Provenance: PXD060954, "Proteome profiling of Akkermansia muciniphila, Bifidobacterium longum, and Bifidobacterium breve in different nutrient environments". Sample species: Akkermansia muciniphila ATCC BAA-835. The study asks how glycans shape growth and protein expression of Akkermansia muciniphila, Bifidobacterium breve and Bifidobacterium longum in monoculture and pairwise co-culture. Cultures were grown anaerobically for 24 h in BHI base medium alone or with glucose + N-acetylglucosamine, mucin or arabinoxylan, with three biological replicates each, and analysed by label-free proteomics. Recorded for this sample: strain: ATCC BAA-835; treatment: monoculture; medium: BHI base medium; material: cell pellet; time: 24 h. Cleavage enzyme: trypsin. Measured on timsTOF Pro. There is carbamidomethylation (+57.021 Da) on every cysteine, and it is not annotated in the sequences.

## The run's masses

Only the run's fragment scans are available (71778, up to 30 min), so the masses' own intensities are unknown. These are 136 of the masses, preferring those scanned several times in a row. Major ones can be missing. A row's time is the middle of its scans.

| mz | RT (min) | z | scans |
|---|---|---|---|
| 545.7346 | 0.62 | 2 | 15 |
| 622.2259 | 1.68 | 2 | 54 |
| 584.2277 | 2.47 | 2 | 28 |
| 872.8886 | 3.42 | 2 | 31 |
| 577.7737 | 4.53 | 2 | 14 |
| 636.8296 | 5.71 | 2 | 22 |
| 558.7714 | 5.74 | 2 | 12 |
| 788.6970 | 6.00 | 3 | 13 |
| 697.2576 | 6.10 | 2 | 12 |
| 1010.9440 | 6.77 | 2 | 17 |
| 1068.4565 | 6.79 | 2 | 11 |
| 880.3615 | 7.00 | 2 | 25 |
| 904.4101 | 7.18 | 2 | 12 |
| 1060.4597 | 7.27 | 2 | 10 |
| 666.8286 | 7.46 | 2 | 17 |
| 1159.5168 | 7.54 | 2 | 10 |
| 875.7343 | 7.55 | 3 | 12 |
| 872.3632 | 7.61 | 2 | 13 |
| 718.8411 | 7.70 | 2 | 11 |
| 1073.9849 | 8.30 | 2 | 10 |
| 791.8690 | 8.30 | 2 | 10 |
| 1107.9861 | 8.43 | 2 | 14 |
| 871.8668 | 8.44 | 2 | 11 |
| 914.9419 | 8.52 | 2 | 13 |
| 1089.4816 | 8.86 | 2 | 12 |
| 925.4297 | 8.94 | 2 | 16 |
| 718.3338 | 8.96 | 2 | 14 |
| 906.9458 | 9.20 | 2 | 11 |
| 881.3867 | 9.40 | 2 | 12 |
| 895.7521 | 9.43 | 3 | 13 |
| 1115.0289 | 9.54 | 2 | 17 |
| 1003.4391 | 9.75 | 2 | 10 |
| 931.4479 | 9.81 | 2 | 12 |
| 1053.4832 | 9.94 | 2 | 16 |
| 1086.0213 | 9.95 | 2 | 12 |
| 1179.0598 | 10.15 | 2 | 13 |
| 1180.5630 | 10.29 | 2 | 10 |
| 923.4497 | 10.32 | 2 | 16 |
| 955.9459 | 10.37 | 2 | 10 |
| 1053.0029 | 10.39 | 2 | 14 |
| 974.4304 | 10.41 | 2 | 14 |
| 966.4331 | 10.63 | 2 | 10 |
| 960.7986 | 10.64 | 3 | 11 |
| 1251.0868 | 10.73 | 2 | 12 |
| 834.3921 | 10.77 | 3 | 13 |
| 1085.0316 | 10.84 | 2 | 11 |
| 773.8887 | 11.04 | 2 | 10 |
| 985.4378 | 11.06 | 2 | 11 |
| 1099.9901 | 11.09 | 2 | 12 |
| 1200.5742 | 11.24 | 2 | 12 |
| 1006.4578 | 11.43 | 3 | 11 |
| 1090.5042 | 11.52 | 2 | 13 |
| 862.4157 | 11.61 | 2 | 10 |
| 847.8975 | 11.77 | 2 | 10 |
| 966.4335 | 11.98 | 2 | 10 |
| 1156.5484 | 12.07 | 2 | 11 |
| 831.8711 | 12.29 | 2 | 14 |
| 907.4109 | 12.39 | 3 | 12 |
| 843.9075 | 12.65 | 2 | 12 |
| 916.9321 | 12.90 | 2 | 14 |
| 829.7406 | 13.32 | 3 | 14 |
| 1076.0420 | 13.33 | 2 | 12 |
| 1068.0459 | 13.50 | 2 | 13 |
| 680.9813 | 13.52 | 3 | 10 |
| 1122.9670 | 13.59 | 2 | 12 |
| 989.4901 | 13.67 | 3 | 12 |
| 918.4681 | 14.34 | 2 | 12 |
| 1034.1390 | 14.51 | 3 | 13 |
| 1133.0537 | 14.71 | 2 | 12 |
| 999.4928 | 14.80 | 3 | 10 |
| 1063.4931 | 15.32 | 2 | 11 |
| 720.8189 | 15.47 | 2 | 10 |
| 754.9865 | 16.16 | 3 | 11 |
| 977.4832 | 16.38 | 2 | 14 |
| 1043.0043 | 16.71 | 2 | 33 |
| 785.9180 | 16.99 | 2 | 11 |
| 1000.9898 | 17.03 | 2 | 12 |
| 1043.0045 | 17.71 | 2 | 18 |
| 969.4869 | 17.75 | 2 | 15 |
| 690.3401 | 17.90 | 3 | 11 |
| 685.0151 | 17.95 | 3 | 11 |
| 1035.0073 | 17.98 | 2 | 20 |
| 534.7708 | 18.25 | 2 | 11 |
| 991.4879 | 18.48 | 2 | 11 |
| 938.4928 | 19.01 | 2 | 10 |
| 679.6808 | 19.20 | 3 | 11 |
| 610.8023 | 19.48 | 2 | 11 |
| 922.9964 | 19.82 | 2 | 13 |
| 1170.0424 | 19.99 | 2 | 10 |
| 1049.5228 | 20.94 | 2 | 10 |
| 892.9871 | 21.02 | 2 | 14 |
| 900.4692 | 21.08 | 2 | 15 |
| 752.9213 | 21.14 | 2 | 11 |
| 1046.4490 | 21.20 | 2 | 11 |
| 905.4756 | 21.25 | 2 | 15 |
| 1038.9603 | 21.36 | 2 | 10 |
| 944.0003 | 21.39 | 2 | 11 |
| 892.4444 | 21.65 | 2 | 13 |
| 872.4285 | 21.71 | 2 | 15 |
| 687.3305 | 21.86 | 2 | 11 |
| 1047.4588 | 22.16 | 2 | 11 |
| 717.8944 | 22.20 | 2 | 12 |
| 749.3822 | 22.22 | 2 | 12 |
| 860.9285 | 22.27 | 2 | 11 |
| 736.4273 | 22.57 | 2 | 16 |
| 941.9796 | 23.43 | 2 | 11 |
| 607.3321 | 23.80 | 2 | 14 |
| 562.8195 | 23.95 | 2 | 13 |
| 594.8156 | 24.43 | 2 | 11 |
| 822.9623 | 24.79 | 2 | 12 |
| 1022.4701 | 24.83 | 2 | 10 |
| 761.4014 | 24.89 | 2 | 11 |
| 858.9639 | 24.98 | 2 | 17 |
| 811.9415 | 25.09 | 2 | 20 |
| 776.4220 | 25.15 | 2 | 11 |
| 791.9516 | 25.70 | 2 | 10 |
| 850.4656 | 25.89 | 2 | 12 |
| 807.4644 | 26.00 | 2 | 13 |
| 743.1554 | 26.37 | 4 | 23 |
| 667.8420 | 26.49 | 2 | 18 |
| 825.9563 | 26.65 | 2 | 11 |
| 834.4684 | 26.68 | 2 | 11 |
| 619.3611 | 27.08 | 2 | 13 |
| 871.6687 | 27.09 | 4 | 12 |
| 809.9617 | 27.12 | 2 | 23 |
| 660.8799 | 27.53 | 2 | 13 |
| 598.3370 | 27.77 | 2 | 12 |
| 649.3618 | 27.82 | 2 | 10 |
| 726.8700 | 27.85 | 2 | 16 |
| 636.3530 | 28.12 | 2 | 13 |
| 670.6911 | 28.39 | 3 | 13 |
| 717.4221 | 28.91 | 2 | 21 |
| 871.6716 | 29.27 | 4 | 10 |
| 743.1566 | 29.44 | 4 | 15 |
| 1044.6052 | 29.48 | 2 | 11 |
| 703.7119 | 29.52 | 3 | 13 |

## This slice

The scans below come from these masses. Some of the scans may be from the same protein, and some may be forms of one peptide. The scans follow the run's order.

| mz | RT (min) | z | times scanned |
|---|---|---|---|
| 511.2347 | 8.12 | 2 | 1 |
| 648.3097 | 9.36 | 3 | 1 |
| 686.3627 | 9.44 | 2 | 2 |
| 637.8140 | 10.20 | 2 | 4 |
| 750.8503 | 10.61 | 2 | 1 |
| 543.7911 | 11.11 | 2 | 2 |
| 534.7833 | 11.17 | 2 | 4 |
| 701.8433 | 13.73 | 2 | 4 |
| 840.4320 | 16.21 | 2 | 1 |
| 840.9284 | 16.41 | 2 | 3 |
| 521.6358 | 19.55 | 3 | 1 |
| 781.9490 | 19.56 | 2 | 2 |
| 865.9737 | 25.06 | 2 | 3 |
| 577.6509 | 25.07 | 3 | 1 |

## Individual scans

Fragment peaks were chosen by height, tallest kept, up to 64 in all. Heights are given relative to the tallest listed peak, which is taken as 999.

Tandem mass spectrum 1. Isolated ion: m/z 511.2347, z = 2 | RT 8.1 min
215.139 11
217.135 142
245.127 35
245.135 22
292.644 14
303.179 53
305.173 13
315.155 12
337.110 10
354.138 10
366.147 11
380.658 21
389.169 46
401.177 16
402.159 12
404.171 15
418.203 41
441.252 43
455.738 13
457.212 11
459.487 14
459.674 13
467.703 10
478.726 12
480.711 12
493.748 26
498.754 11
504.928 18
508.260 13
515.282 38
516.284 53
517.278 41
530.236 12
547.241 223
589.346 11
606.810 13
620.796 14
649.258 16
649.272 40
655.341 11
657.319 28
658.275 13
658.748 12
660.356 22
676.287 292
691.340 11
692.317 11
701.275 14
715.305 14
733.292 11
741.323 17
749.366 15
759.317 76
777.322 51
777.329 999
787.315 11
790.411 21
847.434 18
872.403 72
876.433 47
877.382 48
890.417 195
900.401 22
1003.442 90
First choice: MLTEEDQR (99%)
From: ATP synthase subunit b (atpF, B2UNX8)
Assigned peaks:
215.139  internal LT
217.135  a2
245.135  b2
303.179  y2
380.658  y6-NH3++
389.169  y6++
401.177  y3-NH3
418.203  y3
457.212  b4-H2O
547.241  y4
658.275  y5-H2O
676.287  y5
701.275  b6-H2O
759.317  y6-H2O
777.329  y6
872.403  y7-H2O
890.417  y7

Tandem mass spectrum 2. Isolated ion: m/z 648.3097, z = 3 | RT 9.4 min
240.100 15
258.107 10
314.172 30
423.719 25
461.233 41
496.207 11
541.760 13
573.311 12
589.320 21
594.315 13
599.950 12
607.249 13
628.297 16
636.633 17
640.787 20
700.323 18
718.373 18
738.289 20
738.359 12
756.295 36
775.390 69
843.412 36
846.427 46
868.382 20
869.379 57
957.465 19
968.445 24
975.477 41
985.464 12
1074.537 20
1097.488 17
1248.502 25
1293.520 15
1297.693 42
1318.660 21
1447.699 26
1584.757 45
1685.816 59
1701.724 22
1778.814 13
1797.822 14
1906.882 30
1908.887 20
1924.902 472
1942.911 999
First choice: EQTHEMLVEAGEKGQEK (99%)
From: ATP synthase subunit b (atpF, B2UNX8)
Assigned peaks:
240.100  b2-H2O
258.107  b2
423.719  y8++
461.233  y4
594.315  y11++
607.249  b5-H2O
718.373  y6
738.289  b6-H2O
756.295  b6
775.390  y7
843.412  y15++
846.427  y8
869.379  b7
957.465  y9-H2O
968.445  b8
975.477  y9
1074.537  y10
1097.488  b9
1318.660  y12
1447.699  y13
1584.757  y14
1685.816  y15
1942.911  prec

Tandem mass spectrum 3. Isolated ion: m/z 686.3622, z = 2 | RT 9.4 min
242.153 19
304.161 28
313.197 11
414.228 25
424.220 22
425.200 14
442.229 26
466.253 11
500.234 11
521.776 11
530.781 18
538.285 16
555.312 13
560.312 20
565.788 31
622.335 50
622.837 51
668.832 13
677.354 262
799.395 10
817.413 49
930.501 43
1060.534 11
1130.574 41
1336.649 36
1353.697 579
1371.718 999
First choice: QLAELEQQKER (99%)
From: ATP synthase subunit b (atpF, B2UNX8)
Assigned peaks:
242.153  b2
304.161  y2
424.220  b4-H2O
425.200  b4-NH3
442.229  b4
500.234  internal ELEQ
538.285  b5-NH3
555.312  b5
560.312  y4
565.788  y9++
622.335  y10++
622.837  y10++ isotope
677.354  prec-H2O++
799.395  y6-H2O
817.413  y6
930.501  y7
1130.574  y9
1371.718  prec

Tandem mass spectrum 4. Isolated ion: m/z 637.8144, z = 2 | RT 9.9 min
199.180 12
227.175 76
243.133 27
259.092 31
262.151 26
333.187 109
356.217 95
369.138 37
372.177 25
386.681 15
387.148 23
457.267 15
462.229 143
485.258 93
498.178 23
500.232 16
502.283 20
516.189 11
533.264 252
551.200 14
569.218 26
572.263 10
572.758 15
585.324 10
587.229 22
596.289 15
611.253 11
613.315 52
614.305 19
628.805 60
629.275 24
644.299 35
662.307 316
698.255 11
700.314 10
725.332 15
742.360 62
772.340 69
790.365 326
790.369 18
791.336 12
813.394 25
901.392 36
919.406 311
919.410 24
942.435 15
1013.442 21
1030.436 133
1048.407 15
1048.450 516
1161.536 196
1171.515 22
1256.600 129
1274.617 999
First choice: LLEEQEAEASR (99%)
From: ATP synthase subunit b (atpF, B2UNX8)
Assigned peaks:
199.180  a2
227.175  b2
243.133  internal LE
259.092  internal EE
262.151  y2
333.187  y3
356.217  b3
369.138  internal EEQ-H2O
372.177  internal LEE
386.681  y7-H2O++
387.148  internal EEQ
457.267  a4
462.229  y4
485.258  b4
500.232  internal LEEQ
516.189  internal EEQE
533.264  y5
572.263  y10-H2O++
572.758  y10-NH3++
585.324  a5
596.289  b5-NH3
613.315  b5
628.805  prec-H2O++
644.299  y6-H2O
662.307  y6
725.332  b6-NH3
742.360  b6
790.369  y7
813.394  b7
901.392  y8-H2O
919.410  y8
942.435  b8
1030.436  y9-H2O
1048.450  y9
1161.536  y10
1274.617  prec

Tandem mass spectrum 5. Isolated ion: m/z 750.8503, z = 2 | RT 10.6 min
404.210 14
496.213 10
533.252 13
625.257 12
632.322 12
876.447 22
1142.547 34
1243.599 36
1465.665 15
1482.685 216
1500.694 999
Relative to scan 2, this peptide measures about 442.22 Da lighter. Shifted by that mass: that scan's y8 to 404.210 (y4 here), y9 to 533.252 (y5 here), y10 to 632.322 (y6 here), y12 to 876.447 (y8 here), y14 to 1142.547 (y10 here).
First choice: EQTHEMLVEAGEK (90%)
From: ATP synthase subunit b (atpF, B2UNX8)
Assigned peaks:
404.210  y4
496.213  b4
533.252  y5
625.257  b5
632.322  y6
876.447  y8
1142.547  y10
1243.599  y11
1500.694  prec

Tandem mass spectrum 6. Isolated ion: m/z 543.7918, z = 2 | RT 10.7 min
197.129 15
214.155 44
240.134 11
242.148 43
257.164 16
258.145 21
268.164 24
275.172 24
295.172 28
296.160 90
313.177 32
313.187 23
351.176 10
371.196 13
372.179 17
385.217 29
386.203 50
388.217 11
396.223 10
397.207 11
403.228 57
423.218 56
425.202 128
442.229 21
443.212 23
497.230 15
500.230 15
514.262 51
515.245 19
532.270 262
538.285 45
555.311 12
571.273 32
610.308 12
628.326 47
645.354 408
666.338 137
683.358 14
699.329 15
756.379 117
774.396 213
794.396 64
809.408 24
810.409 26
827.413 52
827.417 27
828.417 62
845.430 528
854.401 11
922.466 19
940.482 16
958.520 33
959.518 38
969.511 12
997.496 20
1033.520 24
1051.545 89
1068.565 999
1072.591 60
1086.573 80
Against scan 3, the neutral mass is about 285.14 Da lighter. Shared peaks include that scan's b2, b4 and b5. Shifted by that mass, divided by the ion's charge: that scan's y4 to 275.172 (y2 here), y6 to 532.270 (y4 here), y7 to 645.354 (y5 here), y9 to 845.430 (y7 here), y9++ to 423.218 (y7++ here).
First choice: QLAELEQQK (99%)
From: ATP synthase subunit b (atpF, B2UNX8)
Assigned peaks:
214.155  a2
242.148  b2
258.145  y2-NH3
275.172  y2
295.172  b3-H2O
296.160  b3-NH3
313.187  b3
385.217  y3-H2O
386.203  y3-NH3
403.228  y3
423.218  y7++
425.202  b4-NH3
442.229  b4
443.212  internal AELE
500.230  internal ELEQ
514.262  y4-H2O
515.245  y4-NH3
532.270  y4
538.285  b5-NH3
555.311  b5
628.326  y5-NH3
645.354  y5
666.338  b6-H2O
756.379  y6-H2O
774.396  y6
794.396  b7-H2O
827.417  y7-H2O
828.417  y7-NH3
845.430  y7
922.466  b8-H2O
940.482  b8
958.520  y8
959.518  y8 isotope
1086.573  prec

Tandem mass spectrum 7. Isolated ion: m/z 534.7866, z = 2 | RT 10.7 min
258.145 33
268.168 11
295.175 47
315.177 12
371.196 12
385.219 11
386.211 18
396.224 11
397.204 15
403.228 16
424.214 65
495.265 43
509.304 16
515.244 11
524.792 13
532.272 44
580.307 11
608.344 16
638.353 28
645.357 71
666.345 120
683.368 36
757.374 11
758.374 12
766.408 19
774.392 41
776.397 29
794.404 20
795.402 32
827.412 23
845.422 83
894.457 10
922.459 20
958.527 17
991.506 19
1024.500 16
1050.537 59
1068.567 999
First choice: no confident match

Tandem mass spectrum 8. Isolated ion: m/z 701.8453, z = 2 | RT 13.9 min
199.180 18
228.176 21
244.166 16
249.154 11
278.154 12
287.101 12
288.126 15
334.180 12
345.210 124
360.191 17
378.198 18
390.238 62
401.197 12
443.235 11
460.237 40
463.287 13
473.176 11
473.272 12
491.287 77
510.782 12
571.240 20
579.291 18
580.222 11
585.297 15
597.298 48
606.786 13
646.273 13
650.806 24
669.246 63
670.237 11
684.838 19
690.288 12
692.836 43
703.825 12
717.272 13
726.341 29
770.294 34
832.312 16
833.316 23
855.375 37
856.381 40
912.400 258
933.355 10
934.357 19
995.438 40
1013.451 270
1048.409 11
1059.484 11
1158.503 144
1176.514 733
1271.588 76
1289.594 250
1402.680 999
First choice: no confident match

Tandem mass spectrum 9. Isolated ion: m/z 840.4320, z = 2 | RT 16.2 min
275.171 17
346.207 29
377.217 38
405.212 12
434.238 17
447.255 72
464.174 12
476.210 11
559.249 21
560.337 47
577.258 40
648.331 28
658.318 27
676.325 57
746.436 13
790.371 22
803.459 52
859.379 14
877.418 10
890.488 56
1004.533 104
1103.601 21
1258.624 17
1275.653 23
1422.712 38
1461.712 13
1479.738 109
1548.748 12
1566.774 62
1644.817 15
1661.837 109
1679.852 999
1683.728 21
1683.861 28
First choice: LSGFGDVNSGSVITAQK (99%)
From: PEP-CTERM protein-sorting domain-containing protein (Amuc_1266, B2URK6)
Assigned peaks:
275.171  y2
346.207  y3
377.217  a4
405.212  b4
447.255  y4
559.249  b6-H2O
560.337  y5
577.258  b6
648.331  a7
658.318  b7-H2O
676.325  b7
746.436  y7
790.371  b8
803.459  y8
859.379  b9-H2O
890.488  y9
1004.533  y10
1103.601  y11
1258.624  y13-NH3
1275.653  y13
1422.712  y14
1461.712  y15-H2O
1479.738  y15
1548.748  y16-H2O
1566.774  y16
1679.852  prec

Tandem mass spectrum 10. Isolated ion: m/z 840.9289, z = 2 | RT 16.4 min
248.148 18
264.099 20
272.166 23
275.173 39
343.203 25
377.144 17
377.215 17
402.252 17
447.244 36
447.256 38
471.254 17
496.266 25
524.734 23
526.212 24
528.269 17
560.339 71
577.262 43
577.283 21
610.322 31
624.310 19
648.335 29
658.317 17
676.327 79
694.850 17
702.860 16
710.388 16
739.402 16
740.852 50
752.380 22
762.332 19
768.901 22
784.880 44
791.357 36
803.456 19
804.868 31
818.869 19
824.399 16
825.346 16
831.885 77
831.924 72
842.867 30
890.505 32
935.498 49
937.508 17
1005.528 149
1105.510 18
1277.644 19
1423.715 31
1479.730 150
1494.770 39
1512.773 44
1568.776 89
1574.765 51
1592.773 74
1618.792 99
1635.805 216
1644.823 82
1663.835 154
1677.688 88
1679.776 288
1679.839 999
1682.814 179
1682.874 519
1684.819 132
Relative to scan 9, this peptide measures about 0.99 Da heavier. Recurring here: that scan's b6, b7, y2, y4, y5, y8 and y9. Moved by the same mass: scan 9's b8 to 791.357, y10 to 1005.528, y14 to 1423.715.
First choice: LSGFGDVN[+0.9840]SGSVITAQK (90%)
From: PEP-CTERM protein-sorting domain-containing protein (Amuc_1266, B2URK6)
Assigned peaks:
275.173  y2
447.256  y4
560.339  y5
577.262  b6
610.322  y12++
648.335  a7
658.317  b7-H2O
676.327  b7
791.357  b8
803.456  y8
831.924  prec-H2O++
890.505  y9
1005.528  y10
1423.715  y14

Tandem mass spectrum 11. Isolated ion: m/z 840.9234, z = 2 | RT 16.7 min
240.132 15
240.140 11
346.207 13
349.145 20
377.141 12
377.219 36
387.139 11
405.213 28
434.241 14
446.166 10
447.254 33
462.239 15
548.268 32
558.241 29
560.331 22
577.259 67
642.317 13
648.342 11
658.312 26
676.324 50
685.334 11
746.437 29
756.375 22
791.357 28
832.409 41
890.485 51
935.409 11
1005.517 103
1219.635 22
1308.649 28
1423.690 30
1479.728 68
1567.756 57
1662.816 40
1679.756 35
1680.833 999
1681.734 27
Same precursor as scan 10 and at about the same time. Shared peaks include scan 10's b6, b7, b8, y4, y5, y9, y10 and y14.
First choice: LSGFGDVN[+0.9840]SGSVITAQK (99%)
From: PEP-CTERM protein-sorting domain-containing protein (Amuc_1266, B2URK6)
Assigned peaks:
240.132  b3-H2O
346.207  y3
377.219  a4
405.213  b4
434.241  a5
447.254  y4
462.239  b5
560.331  y5
577.259  b6
658.312  b7-H2O
676.324  b7
746.437  y7
791.357  b8
832.409  prec-NH3++
890.485  y9
935.409  b10
1005.517  y10
1219.635  y12
1423.690  y14
1567.756  y16
1680.833  prec

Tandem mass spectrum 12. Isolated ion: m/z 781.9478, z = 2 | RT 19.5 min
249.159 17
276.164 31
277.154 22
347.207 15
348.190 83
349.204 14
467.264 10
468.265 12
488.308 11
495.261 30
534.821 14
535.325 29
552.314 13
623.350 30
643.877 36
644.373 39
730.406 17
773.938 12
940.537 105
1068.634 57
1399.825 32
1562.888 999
First choice: YLAFKPIQNVLEK (99%)
From: ATP synthase subunit b (atpF, B2UNX8)
Assigned peaks:
249.159  a2
277.154  b2
347.207  internal AFK
348.190  b3
467.264  a4
488.308  y4
495.261  b4
534.821  y9++
552.314  internal PIQNV
623.350  b5
643.877  y11++
644.373  b11++
730.406  y6
940.537  y8
1068.634  y9
1399.825  y12
1562.888  prec

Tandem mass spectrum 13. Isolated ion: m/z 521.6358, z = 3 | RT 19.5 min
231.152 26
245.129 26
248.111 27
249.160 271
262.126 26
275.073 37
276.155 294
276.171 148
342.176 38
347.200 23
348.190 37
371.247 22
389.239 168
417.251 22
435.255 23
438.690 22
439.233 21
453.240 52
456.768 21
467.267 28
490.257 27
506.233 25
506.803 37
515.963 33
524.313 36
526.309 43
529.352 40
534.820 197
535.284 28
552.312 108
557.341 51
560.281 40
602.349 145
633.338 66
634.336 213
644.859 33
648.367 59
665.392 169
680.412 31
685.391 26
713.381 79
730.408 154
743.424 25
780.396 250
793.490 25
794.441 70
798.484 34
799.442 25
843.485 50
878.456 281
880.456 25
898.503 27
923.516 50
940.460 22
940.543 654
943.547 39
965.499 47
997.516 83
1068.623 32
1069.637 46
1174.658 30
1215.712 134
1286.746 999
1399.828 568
Same neutral mass as scan 12, at another charge and at about the same time. The peaks in common include that scan's b3, y6, y8, y9++ and y12.
First choice: YLAFKPIQNVLEK (99%)
From: ATP synthase subunit b (atpF, B2UNX8)
Assigned peaks:
249.160  a2
276.155  y2
276.171  internal FK
342.176  internal QNV
348.190  b3
389.239  y3
417.251  b7++
515.963  prec-NH3+++
526.309  y9-NH3++
534.820  y9++
552.312  internal PIQNV
602.349  y5
665.392  internal PIQNVL
713.381  y6-NH3
730.408  y6
843.485  y7
923.516  y8-NH3
940.543  y8
943.547  b8-H2O
1174.658  b10
1215.712  y10
1286.746  y11
1399.828  y12

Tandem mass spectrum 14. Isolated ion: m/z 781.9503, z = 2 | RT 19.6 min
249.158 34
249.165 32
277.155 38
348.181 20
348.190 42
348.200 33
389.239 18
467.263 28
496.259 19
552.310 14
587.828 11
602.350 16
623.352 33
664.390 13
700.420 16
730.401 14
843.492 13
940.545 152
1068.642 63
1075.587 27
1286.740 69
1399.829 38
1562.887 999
The same neutral mass as scan 13, at another charge and at about the same time. Shared peaks include that scan's b3, y3, y5, y6, y7, y8, y11 and y12.
First choice: YLAFKPIQNVLEK (99%)
From: ATP synthase subunit b (atpF, B2UNX8)
Assigned peaks:
249.158  a2
277.155  b2
348.190  b3
389.239  y3
552.310  internal PIQNV
587.828  b10++
602.350  y5
623.352  b5
700.420  y12++
730.401  y6
843.492  y7
940.545  y8
1068.642  y9
1075.587  b9
1286.740  y11
1399.829  y12
1562.887  prec

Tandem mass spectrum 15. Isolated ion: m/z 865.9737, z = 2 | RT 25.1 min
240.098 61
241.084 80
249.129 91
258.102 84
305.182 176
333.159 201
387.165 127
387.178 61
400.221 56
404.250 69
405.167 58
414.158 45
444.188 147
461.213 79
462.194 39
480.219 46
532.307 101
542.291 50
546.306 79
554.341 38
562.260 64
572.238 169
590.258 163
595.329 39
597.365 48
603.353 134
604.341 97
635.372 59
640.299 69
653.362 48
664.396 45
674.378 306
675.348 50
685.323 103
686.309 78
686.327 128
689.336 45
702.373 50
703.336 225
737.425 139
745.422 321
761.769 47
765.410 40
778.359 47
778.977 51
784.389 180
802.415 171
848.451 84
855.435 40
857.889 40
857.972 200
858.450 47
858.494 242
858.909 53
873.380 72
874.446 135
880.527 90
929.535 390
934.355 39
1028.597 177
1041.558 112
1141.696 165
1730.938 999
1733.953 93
First choice: EQFGQLVALAAAQVTGK (99%)
From: ATP synthase subunit b (atpF, B2UNX8)
Assigned peaks:
240.098  b2-H2O
241.084  b2-NH3
305.182  y3
387.165  b3-H2O
400.221  internal AQVT
404.250  y4
444.188  b4-H2O
461.213  internal QFGQ
462.194  b4
532.307  y5
562.260  a5
572.238  b5-H2O
590.258  b5
603.353  y6
635.372  y13++
674.378  y7
675.348  a6
685.323  b6-H2O
686.309  b6-NH3
703.336  b6
737.425  y15++
745.422  y8
784.389  b7-H2O
802.415  b7
855.435  b8-H2O
858.494  y9
929.535  y10
1028.597  y11
1141.696  y12
1730.938  prec

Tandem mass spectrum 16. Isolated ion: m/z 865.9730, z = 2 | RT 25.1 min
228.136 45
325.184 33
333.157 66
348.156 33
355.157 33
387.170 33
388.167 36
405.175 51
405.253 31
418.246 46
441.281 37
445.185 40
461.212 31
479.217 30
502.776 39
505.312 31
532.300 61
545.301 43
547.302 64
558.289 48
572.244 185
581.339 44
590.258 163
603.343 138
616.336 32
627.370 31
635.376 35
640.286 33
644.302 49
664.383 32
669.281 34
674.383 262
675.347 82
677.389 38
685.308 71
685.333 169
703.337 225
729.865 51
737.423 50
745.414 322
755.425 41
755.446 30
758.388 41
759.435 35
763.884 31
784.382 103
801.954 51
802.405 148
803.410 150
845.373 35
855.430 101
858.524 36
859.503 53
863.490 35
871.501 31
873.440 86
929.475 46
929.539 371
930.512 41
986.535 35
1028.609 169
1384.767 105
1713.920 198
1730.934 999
Same precursor as scan 15 and at about the same time. Recurring here: that scan's y5, y6, y7, y8, y10, y11, y13++ and y15++.
First choice: EQFGQLVALAAAQVTGK (99%)
From: ATP synthase subunit b (atpF, B2UNX8)
Assigned peaks:
387.170  b3-H2O
405.175  b3
461.212  internal QFGQ
532.300  y5
572.244  b5-H2O
590.258  b5
603.343  y6
635.376  y13++
674.383  y7
675.347  a6
685.333  b6-H2O
703.337  b6
737.423  y15++
745.414  y8
802.405  b7
803.410  b7 isotope
855.430  b8-H2O
873.440  b8
929.539  y10
986.535  b9
1028.609  y11
1730.934  prec

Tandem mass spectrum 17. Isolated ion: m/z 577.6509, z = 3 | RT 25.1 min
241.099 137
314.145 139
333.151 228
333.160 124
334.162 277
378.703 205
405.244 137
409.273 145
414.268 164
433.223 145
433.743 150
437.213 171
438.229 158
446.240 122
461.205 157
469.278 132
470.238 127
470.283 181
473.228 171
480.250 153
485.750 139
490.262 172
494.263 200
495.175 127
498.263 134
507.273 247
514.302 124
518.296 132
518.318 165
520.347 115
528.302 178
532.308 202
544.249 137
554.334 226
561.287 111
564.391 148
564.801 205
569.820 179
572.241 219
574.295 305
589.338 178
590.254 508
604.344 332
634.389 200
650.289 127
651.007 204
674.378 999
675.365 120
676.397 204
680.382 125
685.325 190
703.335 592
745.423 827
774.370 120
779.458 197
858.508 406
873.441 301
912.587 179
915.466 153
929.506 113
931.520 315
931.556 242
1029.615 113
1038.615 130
Same neutral mass as scan 16, at another charge and at about the same time. Recurring here: scan 16's b5, b6, b8, y5, y7 and y8.
First choice: EQFGQLVALAAAQVTGK (90%)
From: ATP synthase subunit b (atpF, B2UNX8)
Assigned peaks:
333.151  internal QFG
446.240  internal FGQL
514.302  y5-H2O
532.308  y5
572.241  b5-H2O
590.254  b5
674.378  y7
685.325  b6-H2O
703.335  b6
745.423  y8
858.508  y9
873.441  b8

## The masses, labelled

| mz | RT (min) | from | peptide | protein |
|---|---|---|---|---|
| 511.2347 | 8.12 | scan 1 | MLTEEDQR | atpF |
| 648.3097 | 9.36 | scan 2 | EQTHEMLVEAGEKGQEK | atpF |
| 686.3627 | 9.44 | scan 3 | QLAELEQQKER | atpF |
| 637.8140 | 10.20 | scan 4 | LLEEQEAEASR | atpF |
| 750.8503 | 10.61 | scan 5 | EQTHEMLVEAGEK | atpF |
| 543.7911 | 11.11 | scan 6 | QLAELEQQK | atpF |
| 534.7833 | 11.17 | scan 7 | unknown | - |
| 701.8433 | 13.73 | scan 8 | unknown | - |
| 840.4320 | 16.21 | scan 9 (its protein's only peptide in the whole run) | LSGFGDVNSGSVITAQK | PEP-CTERM protein-sorting domain-containing protein (B2URK6) (rests on one peptide) |
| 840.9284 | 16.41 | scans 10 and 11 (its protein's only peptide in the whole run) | LSGFGDVN[+0.9840]SGSVITAQK | PEP-CTERM protein-sorting domain-containing protein (B2URK6) (rests on one peptide) |
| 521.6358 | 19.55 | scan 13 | YLAFKPIQNVLEK | atpF |
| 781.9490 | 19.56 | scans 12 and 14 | YLAFKPIQNVLEK | atpF |
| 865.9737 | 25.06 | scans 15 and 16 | EQFGQLVALAAAQVTGK | atpF |
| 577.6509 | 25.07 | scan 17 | EQFGQLVALAAAQVTGK | atpF |

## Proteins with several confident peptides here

- Scans 1, 2, 3, 4, 5, 6, 12, 13, 14, 15, 16 and 17: 8 peptides of ATP synthase subunit b (atpF, B2UNX8). These scans cover residues 40-52, 76-92, 103-113, 124-134 and 139-163 of its 175 residues.